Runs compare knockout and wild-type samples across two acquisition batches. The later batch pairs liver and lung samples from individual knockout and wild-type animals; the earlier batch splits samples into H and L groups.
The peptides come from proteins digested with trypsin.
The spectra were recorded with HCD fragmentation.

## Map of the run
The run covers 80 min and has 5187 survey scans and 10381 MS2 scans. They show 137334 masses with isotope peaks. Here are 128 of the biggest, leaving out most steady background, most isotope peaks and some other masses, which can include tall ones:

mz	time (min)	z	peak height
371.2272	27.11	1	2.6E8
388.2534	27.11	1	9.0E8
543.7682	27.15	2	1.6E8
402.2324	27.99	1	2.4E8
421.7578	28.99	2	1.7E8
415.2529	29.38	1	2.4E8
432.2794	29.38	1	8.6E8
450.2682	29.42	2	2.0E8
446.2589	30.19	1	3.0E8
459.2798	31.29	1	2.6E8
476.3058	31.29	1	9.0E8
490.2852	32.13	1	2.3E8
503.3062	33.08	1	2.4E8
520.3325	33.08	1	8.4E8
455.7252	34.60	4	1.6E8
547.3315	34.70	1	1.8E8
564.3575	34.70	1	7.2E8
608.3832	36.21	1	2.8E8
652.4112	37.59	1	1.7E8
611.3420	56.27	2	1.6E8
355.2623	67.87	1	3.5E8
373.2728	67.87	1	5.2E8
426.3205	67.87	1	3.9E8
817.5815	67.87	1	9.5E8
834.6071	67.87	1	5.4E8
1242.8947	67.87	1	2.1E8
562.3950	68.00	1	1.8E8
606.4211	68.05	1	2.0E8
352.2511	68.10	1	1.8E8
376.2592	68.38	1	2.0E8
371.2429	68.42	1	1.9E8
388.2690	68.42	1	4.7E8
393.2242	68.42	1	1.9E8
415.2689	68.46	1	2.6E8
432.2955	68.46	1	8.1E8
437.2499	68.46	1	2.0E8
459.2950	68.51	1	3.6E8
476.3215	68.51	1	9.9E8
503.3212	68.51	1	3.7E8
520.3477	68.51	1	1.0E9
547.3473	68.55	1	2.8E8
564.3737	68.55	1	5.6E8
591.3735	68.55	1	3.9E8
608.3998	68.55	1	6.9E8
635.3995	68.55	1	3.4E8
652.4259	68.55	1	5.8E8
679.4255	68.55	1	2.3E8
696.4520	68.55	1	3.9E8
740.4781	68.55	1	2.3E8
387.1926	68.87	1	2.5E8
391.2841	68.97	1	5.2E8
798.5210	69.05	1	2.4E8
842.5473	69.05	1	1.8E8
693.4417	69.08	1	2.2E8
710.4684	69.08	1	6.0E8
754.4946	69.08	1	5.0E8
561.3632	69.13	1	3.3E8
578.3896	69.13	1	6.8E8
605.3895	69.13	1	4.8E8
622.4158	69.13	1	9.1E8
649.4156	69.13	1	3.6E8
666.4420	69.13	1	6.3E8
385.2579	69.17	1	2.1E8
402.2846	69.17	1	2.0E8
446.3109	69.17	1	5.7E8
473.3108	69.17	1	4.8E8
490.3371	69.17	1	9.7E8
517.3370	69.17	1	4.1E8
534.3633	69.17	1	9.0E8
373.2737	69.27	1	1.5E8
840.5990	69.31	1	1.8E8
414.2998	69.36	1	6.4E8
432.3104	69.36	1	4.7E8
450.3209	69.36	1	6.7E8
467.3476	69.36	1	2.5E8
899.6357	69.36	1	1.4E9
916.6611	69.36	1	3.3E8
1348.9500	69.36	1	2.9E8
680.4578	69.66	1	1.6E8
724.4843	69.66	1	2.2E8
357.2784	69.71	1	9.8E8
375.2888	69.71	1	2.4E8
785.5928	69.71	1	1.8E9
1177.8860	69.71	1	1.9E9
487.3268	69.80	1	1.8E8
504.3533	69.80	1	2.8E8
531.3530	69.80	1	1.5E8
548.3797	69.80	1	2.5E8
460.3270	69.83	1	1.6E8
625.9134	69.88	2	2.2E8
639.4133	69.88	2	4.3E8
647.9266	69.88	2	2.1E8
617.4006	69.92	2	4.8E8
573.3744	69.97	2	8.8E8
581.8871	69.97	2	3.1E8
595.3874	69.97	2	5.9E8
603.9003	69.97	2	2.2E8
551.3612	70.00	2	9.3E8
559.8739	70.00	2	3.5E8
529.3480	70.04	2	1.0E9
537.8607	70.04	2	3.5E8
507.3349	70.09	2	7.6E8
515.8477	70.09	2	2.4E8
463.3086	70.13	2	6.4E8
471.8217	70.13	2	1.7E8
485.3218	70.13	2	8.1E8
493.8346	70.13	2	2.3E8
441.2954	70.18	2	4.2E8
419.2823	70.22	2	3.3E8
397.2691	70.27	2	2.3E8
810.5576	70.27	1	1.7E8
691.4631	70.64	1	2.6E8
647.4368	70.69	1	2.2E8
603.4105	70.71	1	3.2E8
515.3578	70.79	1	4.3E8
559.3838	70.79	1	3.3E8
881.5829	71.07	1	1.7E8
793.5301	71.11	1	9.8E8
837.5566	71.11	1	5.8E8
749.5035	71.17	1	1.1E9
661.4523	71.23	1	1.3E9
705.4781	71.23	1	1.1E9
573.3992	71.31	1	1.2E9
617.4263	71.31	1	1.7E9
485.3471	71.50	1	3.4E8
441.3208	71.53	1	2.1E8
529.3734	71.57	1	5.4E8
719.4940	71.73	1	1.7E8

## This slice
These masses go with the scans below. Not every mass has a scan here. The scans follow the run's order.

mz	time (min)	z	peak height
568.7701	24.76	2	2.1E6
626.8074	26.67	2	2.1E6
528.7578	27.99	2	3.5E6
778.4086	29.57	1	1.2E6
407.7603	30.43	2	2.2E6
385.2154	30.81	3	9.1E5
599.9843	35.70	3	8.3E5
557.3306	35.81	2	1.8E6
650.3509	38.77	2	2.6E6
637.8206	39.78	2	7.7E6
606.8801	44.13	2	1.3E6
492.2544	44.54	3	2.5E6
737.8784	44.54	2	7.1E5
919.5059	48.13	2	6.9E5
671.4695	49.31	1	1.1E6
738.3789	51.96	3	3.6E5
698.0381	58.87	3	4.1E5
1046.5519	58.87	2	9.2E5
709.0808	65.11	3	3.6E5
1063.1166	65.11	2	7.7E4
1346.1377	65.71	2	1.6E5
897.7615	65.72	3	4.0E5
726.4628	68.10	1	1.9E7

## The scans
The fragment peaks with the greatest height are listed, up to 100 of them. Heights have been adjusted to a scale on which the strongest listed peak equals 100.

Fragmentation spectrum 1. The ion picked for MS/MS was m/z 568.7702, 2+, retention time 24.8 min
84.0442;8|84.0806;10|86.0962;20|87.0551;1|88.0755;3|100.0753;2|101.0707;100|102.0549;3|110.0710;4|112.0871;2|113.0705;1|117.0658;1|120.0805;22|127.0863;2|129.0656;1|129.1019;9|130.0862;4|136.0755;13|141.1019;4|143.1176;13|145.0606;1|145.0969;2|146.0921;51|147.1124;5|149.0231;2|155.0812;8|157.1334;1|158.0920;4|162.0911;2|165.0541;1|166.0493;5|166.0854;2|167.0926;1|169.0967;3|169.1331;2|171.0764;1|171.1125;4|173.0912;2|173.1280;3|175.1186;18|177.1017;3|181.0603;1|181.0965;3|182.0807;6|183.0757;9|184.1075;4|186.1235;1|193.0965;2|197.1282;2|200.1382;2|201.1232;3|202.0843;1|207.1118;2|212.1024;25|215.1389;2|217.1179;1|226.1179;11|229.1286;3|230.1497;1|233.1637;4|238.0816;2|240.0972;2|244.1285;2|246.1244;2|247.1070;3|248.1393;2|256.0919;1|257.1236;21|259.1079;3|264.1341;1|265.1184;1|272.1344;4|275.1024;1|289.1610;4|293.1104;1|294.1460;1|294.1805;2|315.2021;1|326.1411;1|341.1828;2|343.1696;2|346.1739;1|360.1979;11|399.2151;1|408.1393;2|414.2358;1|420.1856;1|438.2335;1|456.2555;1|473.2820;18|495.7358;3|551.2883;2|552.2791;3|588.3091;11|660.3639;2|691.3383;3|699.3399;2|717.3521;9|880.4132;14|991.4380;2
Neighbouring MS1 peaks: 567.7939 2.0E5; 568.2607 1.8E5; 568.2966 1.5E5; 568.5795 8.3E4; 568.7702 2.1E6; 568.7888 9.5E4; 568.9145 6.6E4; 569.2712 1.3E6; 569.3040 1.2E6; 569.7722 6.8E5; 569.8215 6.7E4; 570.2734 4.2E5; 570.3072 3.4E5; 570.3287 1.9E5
Fragment ions:
175.12 → y1 +R
289.16 → y2 +N
360.20 → y3 +A
473.28 → y4 +I
588.31 → y5 +D
717.35 → y6 +E
880.41 → y7 +Y
129.07 → b1 +(cam)-A
257.12 → b2 +Q
420.19 → b3 +Y
158.09 → y1-NH3
272.13 → y2-NH3
343.17 → y3-NH3
456.26 → y4-NH3
699.34 → y6-H2O
991.44 → y8-NH3
495.74 → y8-H2O^2
240.10 → b2-NH3
101.07 → a1
229.13 → a2
265.12 → int YE-CO
275.10 → int YE-H2O
293.11 → int YE
408.14 → int YED
84.04 → Imm-E-H2O
86.10 → Imm-L/I
87.06 → Imm-N
102.05 → Imm-E
112.09 → Imm-R-NH3
136.08 → Imm-Y
Ranking:
1. (cam)-AQYEDIANR (strong)

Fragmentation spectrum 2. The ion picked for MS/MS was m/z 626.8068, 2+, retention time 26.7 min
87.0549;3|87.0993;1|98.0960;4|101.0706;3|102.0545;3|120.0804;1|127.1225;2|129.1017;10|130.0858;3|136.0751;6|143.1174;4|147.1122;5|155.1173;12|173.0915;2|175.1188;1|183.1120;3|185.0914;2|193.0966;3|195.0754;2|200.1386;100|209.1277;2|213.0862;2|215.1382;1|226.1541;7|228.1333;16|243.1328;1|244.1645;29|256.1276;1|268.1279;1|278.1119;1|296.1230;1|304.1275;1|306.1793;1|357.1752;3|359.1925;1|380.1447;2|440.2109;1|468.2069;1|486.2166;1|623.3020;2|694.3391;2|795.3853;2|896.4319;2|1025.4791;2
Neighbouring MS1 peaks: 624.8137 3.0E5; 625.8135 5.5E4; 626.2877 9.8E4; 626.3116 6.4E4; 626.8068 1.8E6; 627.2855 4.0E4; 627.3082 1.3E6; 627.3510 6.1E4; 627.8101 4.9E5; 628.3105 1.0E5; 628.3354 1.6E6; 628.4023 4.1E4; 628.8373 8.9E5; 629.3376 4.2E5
Fragment ions:
147.11 → y1 +K
244.16 → y2 +P
359.19 → y3 +D
623.30 → y5 +TY
694.34 → y6 +A
795.39 → y7 +T
896.43 → y8 +T
1025.48 → y9 +E
228.13 → b2 +(cam)-GL
357.18 → b3 +E
129.10 → y1-H2O
130.09 → y1-NH3
226.15 → y2-H2O
440.21 → b4-H2O
87.05 → a1
200.14 → a2
173.09 → int TA
185.09 → int DP-CO
213.09 → int DP
215.14 → int LE-CO
243.13 → int LE
380.14 → int TYD
102.05 → Imm-E
136.08 → Imm-Y
Ranking:
1. (cam)-GLETTATYDPK (moderate)

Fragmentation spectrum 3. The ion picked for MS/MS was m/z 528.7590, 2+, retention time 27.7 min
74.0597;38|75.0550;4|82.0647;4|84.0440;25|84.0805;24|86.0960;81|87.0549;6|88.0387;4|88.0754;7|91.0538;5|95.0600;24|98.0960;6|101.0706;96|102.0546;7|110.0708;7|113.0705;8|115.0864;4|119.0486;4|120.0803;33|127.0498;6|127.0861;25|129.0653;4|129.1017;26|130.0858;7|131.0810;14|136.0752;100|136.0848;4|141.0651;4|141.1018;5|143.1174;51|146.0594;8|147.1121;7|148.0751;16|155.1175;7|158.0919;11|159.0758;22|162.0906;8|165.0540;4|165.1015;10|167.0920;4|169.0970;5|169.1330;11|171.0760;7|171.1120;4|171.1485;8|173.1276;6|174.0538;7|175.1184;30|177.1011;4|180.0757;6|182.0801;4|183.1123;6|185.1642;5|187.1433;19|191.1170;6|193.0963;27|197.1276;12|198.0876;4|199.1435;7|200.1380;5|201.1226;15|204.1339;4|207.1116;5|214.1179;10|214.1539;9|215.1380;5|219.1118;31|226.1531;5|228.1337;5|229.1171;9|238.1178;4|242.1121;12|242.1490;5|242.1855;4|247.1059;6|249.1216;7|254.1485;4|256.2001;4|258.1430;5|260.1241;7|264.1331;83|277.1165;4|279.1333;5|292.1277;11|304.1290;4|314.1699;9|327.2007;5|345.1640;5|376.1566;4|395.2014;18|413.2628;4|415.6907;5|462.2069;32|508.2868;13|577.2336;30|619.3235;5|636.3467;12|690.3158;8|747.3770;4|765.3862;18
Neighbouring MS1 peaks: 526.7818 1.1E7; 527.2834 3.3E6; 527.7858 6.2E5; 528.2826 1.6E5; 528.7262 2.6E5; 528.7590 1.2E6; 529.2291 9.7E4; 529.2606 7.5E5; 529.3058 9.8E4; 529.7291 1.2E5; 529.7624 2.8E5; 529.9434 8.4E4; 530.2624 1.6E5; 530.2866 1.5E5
Fragment ions:
175.12 → y1 +R
395.20 → y3 +GY
508.29 → y4 +L
636.35 → y5 +Q
765.39 → y6 +E
129.07 → b1 +(cam)-A
292.13 → b2 +Y
158.09 → y1-NH3
619.32 → y5-NH3
747.38 → y6-H2O
101.07 → a1
264.13 → a2
84.04 → Imm-E-H2O
86.10 → Imm-L/I
102.05 → Imm-E
136.08 → Imm-Y
Ranking:
1. (cam)-AYEQLGYR (moderate)

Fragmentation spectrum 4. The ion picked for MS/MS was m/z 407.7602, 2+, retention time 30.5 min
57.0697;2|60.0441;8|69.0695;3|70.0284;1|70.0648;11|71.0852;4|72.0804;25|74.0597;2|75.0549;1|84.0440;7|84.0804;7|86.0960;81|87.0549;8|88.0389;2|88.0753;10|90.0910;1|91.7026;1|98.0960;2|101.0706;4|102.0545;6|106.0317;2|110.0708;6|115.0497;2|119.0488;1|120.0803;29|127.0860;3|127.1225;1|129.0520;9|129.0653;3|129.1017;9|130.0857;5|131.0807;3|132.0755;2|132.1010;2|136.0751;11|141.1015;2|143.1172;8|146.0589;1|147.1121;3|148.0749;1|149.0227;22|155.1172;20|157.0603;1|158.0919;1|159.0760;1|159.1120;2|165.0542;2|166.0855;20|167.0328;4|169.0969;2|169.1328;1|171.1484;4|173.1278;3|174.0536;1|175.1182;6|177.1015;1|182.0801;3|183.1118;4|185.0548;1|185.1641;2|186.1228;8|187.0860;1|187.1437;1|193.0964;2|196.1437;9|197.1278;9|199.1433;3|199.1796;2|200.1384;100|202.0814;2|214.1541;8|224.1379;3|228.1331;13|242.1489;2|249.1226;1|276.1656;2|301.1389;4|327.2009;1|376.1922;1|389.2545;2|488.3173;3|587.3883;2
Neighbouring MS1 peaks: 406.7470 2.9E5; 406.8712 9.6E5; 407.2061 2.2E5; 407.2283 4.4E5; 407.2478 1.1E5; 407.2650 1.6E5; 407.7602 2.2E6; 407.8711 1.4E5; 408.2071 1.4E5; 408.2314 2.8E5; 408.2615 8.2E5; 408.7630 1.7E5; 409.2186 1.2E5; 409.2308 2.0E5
Fragment ions:
175.12 → y1 +R
276.17 → y2 +T
488.32 → y4 +VL
587.39 → y5 +V
115.05 → b1 +(cam)-G
228.13 → b2 +I
327.20 → b3 +V
158.09 → y1-NH3
87.05 → a1
200.14 → a2
171.15 → int VV-CO
199.14 → int VV
72.08 → Imm-V
74.06 → Imm-T
86.10 → Imm-L/I
Ranking:
1. (cam)-GIVVLTR (weak)

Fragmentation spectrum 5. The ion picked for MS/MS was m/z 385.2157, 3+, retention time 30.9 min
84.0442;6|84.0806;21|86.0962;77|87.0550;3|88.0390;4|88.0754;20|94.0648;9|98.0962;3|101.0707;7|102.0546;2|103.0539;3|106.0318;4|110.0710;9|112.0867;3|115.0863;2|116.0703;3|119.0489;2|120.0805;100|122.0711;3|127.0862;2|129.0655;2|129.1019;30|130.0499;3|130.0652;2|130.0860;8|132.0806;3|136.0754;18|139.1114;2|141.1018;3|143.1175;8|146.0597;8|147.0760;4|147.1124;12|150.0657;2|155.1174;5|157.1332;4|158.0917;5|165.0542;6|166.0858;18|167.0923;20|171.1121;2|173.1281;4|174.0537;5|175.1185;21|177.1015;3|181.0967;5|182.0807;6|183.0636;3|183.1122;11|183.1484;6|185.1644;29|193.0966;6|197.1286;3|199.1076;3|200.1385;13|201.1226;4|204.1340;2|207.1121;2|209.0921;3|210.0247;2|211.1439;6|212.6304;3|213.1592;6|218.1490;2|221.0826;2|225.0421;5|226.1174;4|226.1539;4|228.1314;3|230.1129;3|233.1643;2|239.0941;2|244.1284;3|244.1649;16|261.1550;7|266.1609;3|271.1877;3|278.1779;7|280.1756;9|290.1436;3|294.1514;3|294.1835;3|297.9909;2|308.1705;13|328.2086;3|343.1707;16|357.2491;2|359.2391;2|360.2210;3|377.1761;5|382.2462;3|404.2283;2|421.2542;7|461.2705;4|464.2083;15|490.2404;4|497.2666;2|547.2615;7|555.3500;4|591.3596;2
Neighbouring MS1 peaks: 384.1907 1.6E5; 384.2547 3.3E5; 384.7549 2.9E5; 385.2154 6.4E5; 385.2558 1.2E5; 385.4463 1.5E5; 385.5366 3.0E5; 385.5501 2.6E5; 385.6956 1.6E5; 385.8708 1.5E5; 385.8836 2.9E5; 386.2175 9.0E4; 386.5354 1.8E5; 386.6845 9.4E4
Fragment ions:
175.12 → y1 +R
290.14 → y2 +D
377.18 → y3 +S
464.21 → y4 +S
308.17 → b2 +(cam)-HL
421.25 → b3 +I
591.36 → b5 +IG
158.09 → y1-NH3
167.09 → a1
280.18 → a2
226.12 → int GVS-H2O
244.13 → int GVS
86.10 → Imm-L/I
88.04 → Imm-D
110.07 → Imm-H
112.09 → Imm-R-NH3
Ranking:
1. (cam)-HLIIGVSSDR (weak)
2. H(cam)LIIGVSSDR (very weak)
The fragments leave the site open.

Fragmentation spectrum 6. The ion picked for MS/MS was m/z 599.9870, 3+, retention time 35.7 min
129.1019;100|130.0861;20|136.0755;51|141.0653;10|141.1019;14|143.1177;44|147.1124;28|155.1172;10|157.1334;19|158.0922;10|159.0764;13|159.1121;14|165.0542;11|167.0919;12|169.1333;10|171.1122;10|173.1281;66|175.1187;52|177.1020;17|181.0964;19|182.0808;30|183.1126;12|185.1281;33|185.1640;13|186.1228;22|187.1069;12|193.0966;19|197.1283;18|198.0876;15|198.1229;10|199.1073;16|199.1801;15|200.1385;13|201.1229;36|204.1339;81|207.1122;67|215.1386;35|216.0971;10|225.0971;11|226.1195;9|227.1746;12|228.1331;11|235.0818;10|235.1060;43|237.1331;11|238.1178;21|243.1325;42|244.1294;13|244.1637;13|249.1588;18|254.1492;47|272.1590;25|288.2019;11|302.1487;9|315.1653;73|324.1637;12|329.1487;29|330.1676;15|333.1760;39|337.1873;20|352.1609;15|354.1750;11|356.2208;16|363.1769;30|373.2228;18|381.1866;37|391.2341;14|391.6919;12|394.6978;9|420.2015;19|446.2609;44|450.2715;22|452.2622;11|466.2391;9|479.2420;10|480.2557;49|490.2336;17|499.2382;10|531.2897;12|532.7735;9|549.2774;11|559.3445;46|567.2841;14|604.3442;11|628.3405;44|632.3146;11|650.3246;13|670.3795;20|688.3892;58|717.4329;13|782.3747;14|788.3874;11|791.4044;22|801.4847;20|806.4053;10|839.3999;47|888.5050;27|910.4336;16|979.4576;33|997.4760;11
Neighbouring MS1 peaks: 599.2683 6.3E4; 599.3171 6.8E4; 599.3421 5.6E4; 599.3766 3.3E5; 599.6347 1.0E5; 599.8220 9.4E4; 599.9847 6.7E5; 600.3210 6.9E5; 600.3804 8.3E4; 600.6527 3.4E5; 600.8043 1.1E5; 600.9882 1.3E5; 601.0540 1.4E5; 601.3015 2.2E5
Fragment ions:
147.11 → y1 +K
204.13 → y2 +G
333.18 → y3 +E
167.09 → y3^2
446.26 → y4 +L
559.34 → y5 +L
688.39 → y6 +E
888.51 → y8 +SL
244.13 → b2 +(cam)-VS
381.19 → b3 +H
480.26 → b4 +V
567.28 → b5 +S
363.18 → b7^2 +TG
782.37 → b8 +G
391.69 → b8^2
839.40 → b9 +G
420.20 → b9^2
910.43 → b10 +A
997.48 → b11 +S
499.24 → b11^2
130.09 → y1-NH3
186.12 → y2-H2O
187.11 → y2-NH3
315.17 → y3-H2O
670.38 → y6-H2O
226.12 → b2-H2O
549.28 → b5-H2O
650.32 → b6-H2O
354.18 → b7-H2O^2
979.46 → b11-H2O
490.23 → b11-H2O^2
129.10 → a1
452.26 → a4
141.07 → int TG-H2O
159.08 → int TG
173.13 → int SL-CO
183.11 → int SL-H2O
198.09 → int TGG-H2O
199.18 → int LL-CO
201.12 → int SL
215.14 → int LE-CO
216.10 → int TGG
225.10 → int SH
227.17 → int LL
237.13 → int HV
243.13 → int LE
254.15 → int ASL-H2O
272.16 → int ASL
324.16 → int SHV
330.17 → int SLE
Ranking:
1. (cam)-VSHVSTGGGASLELLEGK (very weak)
2. VSH(cam)VSTGGGASLELLEGK (very weak)
The fragments leave the site open.

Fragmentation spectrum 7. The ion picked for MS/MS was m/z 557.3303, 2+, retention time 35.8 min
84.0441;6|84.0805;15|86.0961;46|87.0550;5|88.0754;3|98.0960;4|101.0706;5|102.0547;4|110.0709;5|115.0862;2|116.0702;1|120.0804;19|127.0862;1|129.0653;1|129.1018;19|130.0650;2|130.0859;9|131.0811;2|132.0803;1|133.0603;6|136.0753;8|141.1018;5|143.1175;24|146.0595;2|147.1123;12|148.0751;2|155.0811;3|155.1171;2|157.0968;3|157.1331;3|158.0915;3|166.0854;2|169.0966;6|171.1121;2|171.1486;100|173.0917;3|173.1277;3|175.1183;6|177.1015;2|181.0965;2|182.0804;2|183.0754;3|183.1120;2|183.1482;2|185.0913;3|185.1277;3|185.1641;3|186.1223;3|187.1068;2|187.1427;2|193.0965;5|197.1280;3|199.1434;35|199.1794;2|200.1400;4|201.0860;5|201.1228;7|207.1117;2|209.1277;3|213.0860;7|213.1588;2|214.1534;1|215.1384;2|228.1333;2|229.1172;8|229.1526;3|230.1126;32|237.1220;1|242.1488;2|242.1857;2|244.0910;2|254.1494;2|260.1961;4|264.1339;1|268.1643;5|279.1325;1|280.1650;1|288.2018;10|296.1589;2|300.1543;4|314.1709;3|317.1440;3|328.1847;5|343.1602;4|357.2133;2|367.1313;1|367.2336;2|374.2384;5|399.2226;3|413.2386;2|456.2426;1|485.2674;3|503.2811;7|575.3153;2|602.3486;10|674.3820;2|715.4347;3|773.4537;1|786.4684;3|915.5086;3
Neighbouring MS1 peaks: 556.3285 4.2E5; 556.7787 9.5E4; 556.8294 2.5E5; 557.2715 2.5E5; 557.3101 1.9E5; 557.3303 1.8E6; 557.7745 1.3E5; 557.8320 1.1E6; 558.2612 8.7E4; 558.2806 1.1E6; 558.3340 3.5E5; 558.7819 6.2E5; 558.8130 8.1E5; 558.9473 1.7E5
Fragment ions:
147.11 → y1 +K
260.20 → y2 +L
374.24 → y3 +N
503.28 → y4 +E
602.35 → y5 +V
715.43 → y6 +I
786.47 → y7 +A
915.51 → y8 +E
199.14 → b2 +VV
328.18 → b3 +E
399.22 → b4 +A
129.10 → y1-H2O
130.09 → y1-NH3
242.19 → y2-H2O
357.21 → y3-NH3
485.27 → y4-H2O
171.15 → a2
157.13 → int AI-CO
173.09 → int EA-CO
183.08 → int EA-H2O
185.13 → int AI
185.16 → int IV-CO
200.14 → int NL-CO
201.09 → int EA
201.12 → int VE-CO
213.16 → int IV
228.13 → int NL
229.12 → int VE
244.09 → int EN
296.16 → int EAI-H2O
300.15 → int VEA
314.17 → int EAI
343.16 → int VEN
413.24 → int VEAI
456.24 → int IVEN
84.04 → Imm-E-H2O
84.08 → Imm-K-NH3
86.10 → Imm-L/I
87.06 → Imm-N
102.05 → Imm-E
Ranking:
1. VVEAIVENLK (very strong)

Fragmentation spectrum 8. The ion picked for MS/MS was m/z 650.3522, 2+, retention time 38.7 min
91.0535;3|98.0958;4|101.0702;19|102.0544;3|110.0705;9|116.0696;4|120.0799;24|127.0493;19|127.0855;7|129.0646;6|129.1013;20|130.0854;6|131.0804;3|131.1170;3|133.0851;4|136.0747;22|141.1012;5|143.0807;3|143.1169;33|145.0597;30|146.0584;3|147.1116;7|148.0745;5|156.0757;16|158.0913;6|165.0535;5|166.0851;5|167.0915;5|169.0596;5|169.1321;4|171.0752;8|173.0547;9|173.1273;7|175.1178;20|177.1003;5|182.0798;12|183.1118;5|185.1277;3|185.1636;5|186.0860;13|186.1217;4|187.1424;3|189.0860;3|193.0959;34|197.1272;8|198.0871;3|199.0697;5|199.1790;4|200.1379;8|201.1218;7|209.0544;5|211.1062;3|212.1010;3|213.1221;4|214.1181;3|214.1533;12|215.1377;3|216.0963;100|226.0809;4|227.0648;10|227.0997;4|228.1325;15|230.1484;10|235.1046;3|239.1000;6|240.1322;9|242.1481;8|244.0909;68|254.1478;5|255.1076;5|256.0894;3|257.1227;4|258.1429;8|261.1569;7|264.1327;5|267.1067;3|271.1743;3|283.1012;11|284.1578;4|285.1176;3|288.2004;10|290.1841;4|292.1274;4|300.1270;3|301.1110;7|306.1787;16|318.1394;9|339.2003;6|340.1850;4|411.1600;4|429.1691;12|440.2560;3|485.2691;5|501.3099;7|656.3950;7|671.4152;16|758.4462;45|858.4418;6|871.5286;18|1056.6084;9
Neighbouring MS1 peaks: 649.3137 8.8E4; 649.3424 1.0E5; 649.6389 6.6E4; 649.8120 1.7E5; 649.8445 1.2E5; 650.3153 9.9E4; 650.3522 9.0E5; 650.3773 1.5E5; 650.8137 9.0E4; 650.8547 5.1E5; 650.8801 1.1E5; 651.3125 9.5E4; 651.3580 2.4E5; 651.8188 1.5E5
Fragment ions:
175.12 → y1 +R
288.20 → y2 +L
501.31 → y4 +NV
671.42 → y6 +GL
758.45 → y7 +S
871.53 → y8 +I
1056.61 → y10 +GQ
173.05 → b1 +(cam)-D
244.09 → b2 +A
301.11 → b3 +G
429.17 → b4 +Q
158.09 → y1-NH3
271.17 → y2-NH3
226.08 → b2-H2O
283.10 → b3-H2O
411.16 → b4-H2O
145.06 → a1
216.10 → a2
240.13 → int ISG-H2O
257.12 → int AGQ
258.14 → int ISG
101.07 → Imm-Q
Ranking:
1. (cam)-DAGQISGLNVLR (moderate)
2. D(cam)AGQISGLNVLR (very weak)
The fragments leave the site open.

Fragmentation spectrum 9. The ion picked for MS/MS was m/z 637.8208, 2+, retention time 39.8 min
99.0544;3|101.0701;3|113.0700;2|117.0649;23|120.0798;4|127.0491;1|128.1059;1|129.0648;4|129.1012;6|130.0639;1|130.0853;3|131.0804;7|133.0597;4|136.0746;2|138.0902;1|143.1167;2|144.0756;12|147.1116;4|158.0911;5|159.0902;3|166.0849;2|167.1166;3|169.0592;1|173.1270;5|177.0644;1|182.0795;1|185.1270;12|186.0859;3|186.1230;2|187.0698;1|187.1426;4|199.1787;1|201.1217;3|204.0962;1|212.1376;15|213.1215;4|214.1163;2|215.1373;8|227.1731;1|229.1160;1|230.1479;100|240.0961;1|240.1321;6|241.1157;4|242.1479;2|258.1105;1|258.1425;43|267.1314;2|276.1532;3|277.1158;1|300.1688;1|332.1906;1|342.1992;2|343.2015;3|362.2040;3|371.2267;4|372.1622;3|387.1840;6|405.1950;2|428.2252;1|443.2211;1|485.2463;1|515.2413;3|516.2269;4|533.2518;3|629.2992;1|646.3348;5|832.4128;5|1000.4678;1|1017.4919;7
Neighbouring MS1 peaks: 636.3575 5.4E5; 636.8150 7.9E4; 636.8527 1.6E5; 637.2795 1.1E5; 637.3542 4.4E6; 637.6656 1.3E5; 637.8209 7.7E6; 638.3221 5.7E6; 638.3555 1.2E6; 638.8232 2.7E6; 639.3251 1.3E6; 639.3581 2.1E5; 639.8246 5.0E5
Fragment ions:
147.11 → y1 +K
276.15 → y2 +E
405.20 → y3 +E
533.25 → y4 +Q
646.33 → y5 +L
832.41 → y6 +W
1017.49 → y8 +GQ
258.14 → b2 +(cam)-SL
443.22 → b4 +GQ
629.30 → b5 +W
129.10 → y1-H2O
130.09 → y1-NH3
387.18 → y3-H2O
515.24 → y4-H2O
516.23 → y4-NH3
1000.47 → y8-NH3
240.13 → b2-H2O
117.06 → a1
230.15 → a2
158.09 → int GQ-CO
186.09 → int GQ
242.15 → int LQ
300.17 → int WL
372.16 → int GQW
428.23 → int QWL
485.25 → int LGQW
101.07 → Imm-Q
159.09 → Imm-W
Ranking:
1. (cam)-SLGQWLQEEK (moderate)

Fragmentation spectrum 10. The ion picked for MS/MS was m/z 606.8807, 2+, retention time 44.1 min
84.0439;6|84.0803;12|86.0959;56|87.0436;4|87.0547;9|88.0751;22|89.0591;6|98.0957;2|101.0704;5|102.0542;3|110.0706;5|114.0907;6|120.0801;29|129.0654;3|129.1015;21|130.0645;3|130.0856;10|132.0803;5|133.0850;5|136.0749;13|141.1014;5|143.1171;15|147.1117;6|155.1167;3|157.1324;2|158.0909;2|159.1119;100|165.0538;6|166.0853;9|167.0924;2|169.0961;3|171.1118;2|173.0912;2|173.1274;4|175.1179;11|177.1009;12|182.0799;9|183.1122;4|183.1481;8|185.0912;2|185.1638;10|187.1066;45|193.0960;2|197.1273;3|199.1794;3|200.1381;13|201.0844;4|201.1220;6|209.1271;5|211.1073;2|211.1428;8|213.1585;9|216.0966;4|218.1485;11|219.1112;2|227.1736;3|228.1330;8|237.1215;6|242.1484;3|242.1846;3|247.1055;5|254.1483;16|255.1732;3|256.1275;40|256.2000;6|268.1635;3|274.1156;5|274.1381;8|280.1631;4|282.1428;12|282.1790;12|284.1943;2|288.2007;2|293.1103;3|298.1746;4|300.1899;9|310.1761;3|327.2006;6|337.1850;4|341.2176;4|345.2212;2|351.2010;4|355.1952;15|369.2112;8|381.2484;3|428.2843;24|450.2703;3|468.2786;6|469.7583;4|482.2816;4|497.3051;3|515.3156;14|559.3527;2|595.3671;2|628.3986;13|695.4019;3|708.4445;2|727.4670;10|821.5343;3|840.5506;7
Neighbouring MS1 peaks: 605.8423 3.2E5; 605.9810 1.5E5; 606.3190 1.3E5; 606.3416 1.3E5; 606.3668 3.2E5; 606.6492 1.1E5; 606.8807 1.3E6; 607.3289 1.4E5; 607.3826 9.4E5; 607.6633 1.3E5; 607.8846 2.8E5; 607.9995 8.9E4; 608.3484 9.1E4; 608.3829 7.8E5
Fragment ions:
147.11 → y1 +K
218.15 → y2 +A
428.28 → y4 +PL
515.32 → y5 +S
628.40 → y6 +L
727.47 → y7 +V
840.55 → y8 +L
187.11 → b2 +SV
274.14 → b3 +S
129.10 → y1-H2O
130.09 → y1-NH3
200.14 → y2-H2O
201.12 → y2-NH3
497.31 → y5-H2O
169.10 → b2-H2O
256.13 → b3-H2O
355.20 → b4-H2O
468.28 → b5-H2O
159.11 → a2
183.15 → int PL-CO
185.09 → int SP
185.16 → int VL-CO
211.14 → int PL
213.16 → int VL
280.16 → int LSP-H2O
282.18 → int PLA
298.17 → int LSP
300.19 → int SVL
369.21 → int SPLA
84.08 → Imm-K-NH3
86.10 → Imm-L/I
Ranking:
1. SVSVLVLSPLAK (very strong)

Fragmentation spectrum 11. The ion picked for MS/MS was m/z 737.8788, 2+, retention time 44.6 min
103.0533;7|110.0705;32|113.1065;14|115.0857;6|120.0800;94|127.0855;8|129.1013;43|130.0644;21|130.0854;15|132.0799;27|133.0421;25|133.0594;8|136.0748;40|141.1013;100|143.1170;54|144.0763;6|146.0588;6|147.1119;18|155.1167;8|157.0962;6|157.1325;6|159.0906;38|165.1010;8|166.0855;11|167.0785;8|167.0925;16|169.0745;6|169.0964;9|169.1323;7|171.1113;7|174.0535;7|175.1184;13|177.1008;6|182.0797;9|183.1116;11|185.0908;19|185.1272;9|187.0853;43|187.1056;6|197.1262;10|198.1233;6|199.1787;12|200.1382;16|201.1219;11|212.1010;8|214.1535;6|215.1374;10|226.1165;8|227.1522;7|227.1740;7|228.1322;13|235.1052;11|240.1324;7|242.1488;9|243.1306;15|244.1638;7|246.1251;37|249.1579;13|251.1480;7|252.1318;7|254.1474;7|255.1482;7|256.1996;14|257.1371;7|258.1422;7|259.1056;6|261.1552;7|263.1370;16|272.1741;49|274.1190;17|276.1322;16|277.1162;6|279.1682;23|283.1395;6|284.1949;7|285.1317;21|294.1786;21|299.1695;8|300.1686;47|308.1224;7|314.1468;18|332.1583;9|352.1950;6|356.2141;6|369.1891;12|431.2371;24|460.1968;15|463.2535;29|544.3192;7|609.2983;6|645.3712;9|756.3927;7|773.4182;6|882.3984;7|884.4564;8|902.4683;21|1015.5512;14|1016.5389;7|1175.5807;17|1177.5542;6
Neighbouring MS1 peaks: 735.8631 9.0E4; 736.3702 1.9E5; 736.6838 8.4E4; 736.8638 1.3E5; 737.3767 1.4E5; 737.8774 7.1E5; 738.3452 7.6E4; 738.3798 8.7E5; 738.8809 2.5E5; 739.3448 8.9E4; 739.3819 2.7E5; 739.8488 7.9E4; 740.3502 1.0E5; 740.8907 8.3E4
Fragment ions:
147.11 → y1 +K
294.18 → y2 +F
431.24 → y3 +H
544.32 → y4 +L
645.37 → y5 +T
773.42 → y6 +Q
902.47 → y7 +E
1015.55 → y8 +I
1175.58 → y9 +C(cam)
300.17 → b2 +LW
460.20 → b3 +C(cam)
129.10 → y1-H2O
130.09 → y1-NH3
756.39 → y6-NH3
884.46 → y7-H2O
272.17 → a2
352.20 → int TLH
110.07 → Imm-H
120.08 → Imm-F
133.04 → Imm-C(cam)
159.09 → Imm-W
Ranking:
1. LWC(cam)IEQTLHFK (very strong)

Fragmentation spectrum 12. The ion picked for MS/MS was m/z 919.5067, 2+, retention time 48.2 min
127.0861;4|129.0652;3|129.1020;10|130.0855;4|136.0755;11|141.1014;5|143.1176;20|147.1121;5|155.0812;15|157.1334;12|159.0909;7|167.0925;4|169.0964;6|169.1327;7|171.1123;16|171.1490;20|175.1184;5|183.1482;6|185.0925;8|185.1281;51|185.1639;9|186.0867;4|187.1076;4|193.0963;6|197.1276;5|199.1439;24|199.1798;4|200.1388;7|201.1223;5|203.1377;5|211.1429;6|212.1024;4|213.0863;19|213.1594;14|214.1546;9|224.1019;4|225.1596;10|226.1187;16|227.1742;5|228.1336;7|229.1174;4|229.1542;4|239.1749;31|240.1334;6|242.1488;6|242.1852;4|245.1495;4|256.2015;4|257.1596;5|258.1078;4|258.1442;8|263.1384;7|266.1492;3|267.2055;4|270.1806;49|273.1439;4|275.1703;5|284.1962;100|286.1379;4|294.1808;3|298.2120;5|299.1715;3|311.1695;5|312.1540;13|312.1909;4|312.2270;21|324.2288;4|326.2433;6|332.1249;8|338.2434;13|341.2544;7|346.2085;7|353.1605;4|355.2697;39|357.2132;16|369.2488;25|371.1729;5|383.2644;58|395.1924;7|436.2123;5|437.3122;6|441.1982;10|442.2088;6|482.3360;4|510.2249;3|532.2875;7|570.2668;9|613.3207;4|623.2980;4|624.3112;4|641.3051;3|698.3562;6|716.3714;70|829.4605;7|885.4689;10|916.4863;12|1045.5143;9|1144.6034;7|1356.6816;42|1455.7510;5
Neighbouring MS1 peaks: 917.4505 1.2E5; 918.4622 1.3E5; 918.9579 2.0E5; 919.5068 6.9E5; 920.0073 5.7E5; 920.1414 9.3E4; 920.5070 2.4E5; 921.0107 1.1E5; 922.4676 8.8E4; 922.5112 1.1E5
Fragment ions:
147.11 → y1 +K
275.17 → y2 +Q
346.21 → y3 +A
532.29 → y4 +W
716.37 → y6 +PS
829.46 → y7 +L
916.49 → y8 +S
1144.60 → y10 +VE
1356.68 → y12 +PD
1455.75 → y13 +V
185.13 → b2 +IA
284.20 → b3 +V
383.26 → b4 +V
482.34 → b5 +V
129.10 → y1-H2O
130.09 → y1-NH3
257.16 → y2-H2O
258.14 → y2-NH3
698.36 → y6-H2O
157.13 → a2
256.20 → a3
355.27 → a4
270.18 → int AVV
298.21 → int VVV
312.15 → int VPD
353.16 → int PSW-H2O
369.25 → int AVVV
371.17 → int PSW
441.20 → int PDVE
442.21 → int PSWA
570.27 → int PSWAQ
159.09 → Imm-W
Ranking:
1. IAVVVPDVESLPSWAQK (very strong)

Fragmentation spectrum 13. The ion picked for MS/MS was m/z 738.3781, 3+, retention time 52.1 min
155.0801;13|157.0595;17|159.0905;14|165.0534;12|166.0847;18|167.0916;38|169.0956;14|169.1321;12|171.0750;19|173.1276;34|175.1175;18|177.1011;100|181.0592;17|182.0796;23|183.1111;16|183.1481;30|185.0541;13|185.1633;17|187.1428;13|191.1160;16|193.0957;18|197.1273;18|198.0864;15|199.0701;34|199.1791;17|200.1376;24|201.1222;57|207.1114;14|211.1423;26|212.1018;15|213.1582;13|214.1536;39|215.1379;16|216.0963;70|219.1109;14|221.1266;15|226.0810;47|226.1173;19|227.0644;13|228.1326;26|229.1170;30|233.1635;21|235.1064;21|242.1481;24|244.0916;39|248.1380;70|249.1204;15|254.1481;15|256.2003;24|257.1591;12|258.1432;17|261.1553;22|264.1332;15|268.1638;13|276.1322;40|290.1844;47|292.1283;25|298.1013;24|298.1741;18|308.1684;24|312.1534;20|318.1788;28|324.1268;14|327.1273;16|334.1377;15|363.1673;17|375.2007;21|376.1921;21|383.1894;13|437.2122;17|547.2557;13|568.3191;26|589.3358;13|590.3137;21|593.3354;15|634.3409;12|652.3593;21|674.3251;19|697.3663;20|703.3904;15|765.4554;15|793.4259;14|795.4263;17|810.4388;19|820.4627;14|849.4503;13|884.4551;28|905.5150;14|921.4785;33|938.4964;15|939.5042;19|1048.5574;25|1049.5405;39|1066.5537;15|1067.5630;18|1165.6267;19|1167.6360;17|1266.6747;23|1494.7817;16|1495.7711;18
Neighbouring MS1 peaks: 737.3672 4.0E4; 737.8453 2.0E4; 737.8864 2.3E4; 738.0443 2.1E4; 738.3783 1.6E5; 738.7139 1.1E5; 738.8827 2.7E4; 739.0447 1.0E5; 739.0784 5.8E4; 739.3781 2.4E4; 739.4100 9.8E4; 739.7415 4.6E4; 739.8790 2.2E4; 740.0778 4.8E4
Fragment ions:
261.16 → y2 +NK
568.32 → y4 +H(cam)L
697.37 → y5 +E
810.44 → y6 +I
938.50 → y7 +Q
1066.55 → y8 +Q
1165.63 → y9 +V
1266.67 → y10 +T
1494.78 → y12 +DL
244.09 → b2 +NE
793.43 → y6-NH3
921.48 → y7-NH3
1048.56 → y8-H2O
1049.54 → y8-NH3
795.43 → y13-H2O^2
226.08 → b2-H2O
227.06 → b2-NH3
216.10 → a2
363.17 → int NTF
437.21 → int IEH(cam)
1067.56 → y8+i
Ranking:
1. NENTFLDLTVQQIEH(cam)LNK (moderate)

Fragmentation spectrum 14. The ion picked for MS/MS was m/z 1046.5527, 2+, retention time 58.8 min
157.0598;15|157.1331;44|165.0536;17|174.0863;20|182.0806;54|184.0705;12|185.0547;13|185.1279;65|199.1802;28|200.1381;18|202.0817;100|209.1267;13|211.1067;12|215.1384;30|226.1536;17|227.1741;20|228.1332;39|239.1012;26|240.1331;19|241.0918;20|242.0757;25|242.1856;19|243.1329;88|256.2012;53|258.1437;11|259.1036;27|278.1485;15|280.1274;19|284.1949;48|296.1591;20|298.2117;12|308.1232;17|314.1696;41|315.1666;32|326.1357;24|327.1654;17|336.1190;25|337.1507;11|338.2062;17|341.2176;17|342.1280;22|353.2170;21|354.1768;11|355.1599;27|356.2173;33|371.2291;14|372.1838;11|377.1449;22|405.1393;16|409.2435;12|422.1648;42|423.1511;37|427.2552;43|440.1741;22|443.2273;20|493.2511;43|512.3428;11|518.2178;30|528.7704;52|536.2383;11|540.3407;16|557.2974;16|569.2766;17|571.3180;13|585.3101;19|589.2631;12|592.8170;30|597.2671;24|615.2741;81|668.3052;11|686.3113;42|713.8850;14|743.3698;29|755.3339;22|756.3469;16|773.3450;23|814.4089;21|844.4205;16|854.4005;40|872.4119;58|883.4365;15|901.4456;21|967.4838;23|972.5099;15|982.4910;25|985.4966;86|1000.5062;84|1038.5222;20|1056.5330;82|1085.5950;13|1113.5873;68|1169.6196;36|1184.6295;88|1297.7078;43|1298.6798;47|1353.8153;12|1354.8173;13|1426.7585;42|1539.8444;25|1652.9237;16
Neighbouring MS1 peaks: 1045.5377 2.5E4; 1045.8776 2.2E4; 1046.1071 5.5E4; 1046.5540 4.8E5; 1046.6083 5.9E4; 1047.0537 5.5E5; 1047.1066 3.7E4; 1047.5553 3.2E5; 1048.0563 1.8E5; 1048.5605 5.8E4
Fragment ions:
182.08 → y1 +Y
239.10 → y2 +G
326.14 → y3 +S
440.17 → y4 +N
226.15 → b2 +KP
571.32 → b5 +PTF
743.37 → b7 +GD
814.41 → b8 +A
901.45 → b9 +S
1000.51 → b10 +V
1113.59 → b11 +I
557.30 → b11^2
1184.63 → b12 +A
592.82 → b12^2
1297.71 → b13 +L
1426.76 → b14 +E
713.89 → b14^2
1539.84 → b15 +L
1652.92 → b16 +L
308.12 → y3-H2O
422.16 → y4-H2O
423.15 → y4-NH3
536.24 → y5-NH3
209.13 → b2-NH3
883.44 → b9-H2O
982.49 → b10-H2O
972.51 → a10
1085.60 → a11
240.13 → int ASV-H2O
241.09 → int NSG-H2O
258.14 → int ASV
259.10 → int NSG
278.15 → int PPT-H2O
284.19 → int VIA
296.16 → int PPT
298.21 → int IAL
314.17 → int ALE
315.17 → int LNS
338.21 → int LEL-H2O
341.22 → int LLN
356.22 → int LEL
371.23 → int ASVI
372.18 → int LNSG
427.26 → int IALE
443.23 → int PPTF
589.26 → int PTFGDA
615.27 → int PPTFGD
Ranking:
1. KPPTFGDASVIALELLNSGY (very strong)

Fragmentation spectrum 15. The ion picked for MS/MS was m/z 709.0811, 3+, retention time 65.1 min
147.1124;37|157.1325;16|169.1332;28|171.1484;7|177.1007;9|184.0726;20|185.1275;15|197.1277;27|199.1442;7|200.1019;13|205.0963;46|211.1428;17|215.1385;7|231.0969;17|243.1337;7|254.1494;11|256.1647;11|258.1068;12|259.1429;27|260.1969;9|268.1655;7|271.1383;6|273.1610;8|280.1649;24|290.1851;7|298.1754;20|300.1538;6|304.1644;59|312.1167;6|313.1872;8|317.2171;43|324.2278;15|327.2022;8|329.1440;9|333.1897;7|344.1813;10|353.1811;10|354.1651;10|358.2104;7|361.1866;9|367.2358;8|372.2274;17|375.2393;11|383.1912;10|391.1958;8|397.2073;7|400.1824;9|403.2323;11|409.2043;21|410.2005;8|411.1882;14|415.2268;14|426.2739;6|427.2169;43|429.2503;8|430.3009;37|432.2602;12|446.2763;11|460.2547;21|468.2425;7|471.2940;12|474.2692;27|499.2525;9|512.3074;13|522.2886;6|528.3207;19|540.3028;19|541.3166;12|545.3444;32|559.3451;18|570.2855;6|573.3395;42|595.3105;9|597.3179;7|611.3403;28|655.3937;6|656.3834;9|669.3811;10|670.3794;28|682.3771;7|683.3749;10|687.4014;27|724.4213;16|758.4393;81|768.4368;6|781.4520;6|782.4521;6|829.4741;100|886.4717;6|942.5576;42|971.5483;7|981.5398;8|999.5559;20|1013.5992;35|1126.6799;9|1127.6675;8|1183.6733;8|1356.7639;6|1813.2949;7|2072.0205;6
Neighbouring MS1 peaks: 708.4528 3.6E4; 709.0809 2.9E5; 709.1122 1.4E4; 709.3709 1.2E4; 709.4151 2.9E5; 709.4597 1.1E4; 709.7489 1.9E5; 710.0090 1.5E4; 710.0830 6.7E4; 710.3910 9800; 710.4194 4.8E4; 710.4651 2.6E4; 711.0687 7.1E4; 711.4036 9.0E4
Fragment ions:
147.11 → y1 +K
260.20 → y2 +I
317.22 → y3 +G
430.30 → y4 +L
559.35 → y5 +E
687.40 → y6 +Q
758.44 → y7 +A
829.47 → y8 +A
942.56 → y9 +L
1013.60 → y10 +A
1126.68 → y11 +I
1356.76 → y13 +TE
205.10 → b2 +FG
304.16 → b3 +V
403.23 → b4 +V
460.25 → b5 +G
573.34 → b6 +I
999.56 → b10
1183.67 → b12 +IA
768.44 → y15-NH3^2
981.54 → b10-H2O
177.10 → a2
375.24 → a4
432.26 → a5
545.34 → a6
971.55 → a10
157.13 → int IA-CO
169.13 → int PV-CO
171.15 → int VV-CO
185.13 → int IA
197.13 → int PV
199.14 → int VV
200.10 → int AQ
211.14 → int IP
215.14 → int EI-CO
231.10 → int TE
243.13 → int EI
256.16 → int GVV
258.11 → int QE
268.17 → int GIP
271.14 → int AAQ
280.16 → int PVT-H2O
298.18 → int PVT
300.15 → int ELG
313.19 → int GVVG
327.20 → int ALAA
329.14 → int AQE
344.18 → int TEI
367.24 → int VGIP
400.18 → int AAQE
427.22 → int PVTE
540.30 → int PVTEI
611.34 → int PVTEIA
Ranking:
1. FGVVGIPVTEIALAAQELGIK (very strong)

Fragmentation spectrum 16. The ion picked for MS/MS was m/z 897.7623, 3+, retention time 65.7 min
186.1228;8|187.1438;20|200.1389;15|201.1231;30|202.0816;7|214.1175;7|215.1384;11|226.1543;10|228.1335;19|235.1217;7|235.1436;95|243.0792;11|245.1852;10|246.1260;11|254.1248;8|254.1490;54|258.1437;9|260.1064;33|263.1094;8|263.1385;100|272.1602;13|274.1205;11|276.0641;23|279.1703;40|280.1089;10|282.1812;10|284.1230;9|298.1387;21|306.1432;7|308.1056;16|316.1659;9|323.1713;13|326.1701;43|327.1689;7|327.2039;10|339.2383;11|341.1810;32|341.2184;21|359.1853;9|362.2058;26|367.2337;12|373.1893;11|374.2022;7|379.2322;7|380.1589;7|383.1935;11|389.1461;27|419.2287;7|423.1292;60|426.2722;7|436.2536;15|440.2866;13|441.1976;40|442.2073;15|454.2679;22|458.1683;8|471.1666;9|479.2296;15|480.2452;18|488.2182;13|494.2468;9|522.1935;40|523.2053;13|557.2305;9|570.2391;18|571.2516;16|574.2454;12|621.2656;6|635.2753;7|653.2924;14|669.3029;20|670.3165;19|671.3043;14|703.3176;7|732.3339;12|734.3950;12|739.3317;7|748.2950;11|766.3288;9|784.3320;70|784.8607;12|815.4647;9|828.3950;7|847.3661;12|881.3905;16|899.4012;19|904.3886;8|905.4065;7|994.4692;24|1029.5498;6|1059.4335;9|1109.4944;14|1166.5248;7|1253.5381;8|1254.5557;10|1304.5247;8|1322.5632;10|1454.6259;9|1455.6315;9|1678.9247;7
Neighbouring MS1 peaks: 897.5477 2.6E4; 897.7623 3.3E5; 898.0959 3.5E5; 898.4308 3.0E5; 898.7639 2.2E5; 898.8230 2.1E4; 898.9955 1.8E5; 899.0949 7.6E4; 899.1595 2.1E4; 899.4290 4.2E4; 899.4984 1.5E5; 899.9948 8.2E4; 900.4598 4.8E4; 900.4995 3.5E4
Fragment ions:
279.17 → y2 +IF
263.14 → b2 +YV
362.21 → b3 +V
669.30 → b5 +C(cam)F
784.33 → b6 +D
881.39 → b7 +P
994.47 → b8 +L
1109.49 → b9 +D
1166.52 → b10 +G
1253.54 → b11 +S
1454.63 → b13 +SN
419.23 → y4-H2O
766.33 → b6-H2O
1322.56 → b12-H2O
235.14 → a2
254.15 → int IGT-H2O
258.14 → int SIG
272.16 → int IGT
326.17 → int DPL
373.19 → int C(cam)LV
383.19 → int PLDG
389.15 → int IDC(cam)
423.13 → int C(cam)FD
441.20 → int DPLD
488.22 → int DC(cam)LV
1455.63 → b13+i
Ranking:
1. YVVC(cam)FDPLDGSSNIDC(cam)LVSIGTIF (strong)

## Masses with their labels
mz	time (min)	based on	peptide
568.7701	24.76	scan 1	(cam)-AQYEDIANR
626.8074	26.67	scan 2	(cam)-GLETTATYDPK (uncertain)
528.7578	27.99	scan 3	(cam)-AYEQLGYR (uncertain)
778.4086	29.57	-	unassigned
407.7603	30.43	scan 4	(cam)-GIVVLTR (uncertain)
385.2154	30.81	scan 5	(cam)-HLIIGVSSDR (only a guess)
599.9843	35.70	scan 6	(cam)-VSHVSTGGGASLELLEGK (only a guess)
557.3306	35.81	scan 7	VVEAIVENLK
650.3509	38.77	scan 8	(cam)-DAGQISGLNVLR (site uncertain)
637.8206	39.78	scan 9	(cam)-SLGQWLQEEK (uncertain)
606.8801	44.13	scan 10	SVSVLVLSPLAK
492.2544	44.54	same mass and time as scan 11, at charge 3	LWC(cam)IEQTLHFK
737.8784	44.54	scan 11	LWC(cam)IEQTLHFK
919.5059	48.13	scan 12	IAVVVPDVESLPSWAQK
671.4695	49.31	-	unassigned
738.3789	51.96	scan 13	NENTFLDLTVQQIEH(cam)LNK (uncertain)
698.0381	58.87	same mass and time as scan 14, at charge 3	KPPTFGDASVIALELLNSGY
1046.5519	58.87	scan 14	KPPTFGDASVIALELLNSGY
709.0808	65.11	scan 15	FGVVGIPVTEIALAAQELGIK
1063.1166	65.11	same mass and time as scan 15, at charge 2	FGVVGIPVTEIALAAQELGIK
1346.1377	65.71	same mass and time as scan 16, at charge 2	YVVC(cam)FDPLDGSSNIDC(cam)LVSIGTIF
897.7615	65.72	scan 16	YVVC(cam)FDPLDGSSNIDC(cam)LVSIGTIF
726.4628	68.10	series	likely a PEG-type polymer or detergent, one of a series with steps of C2H4O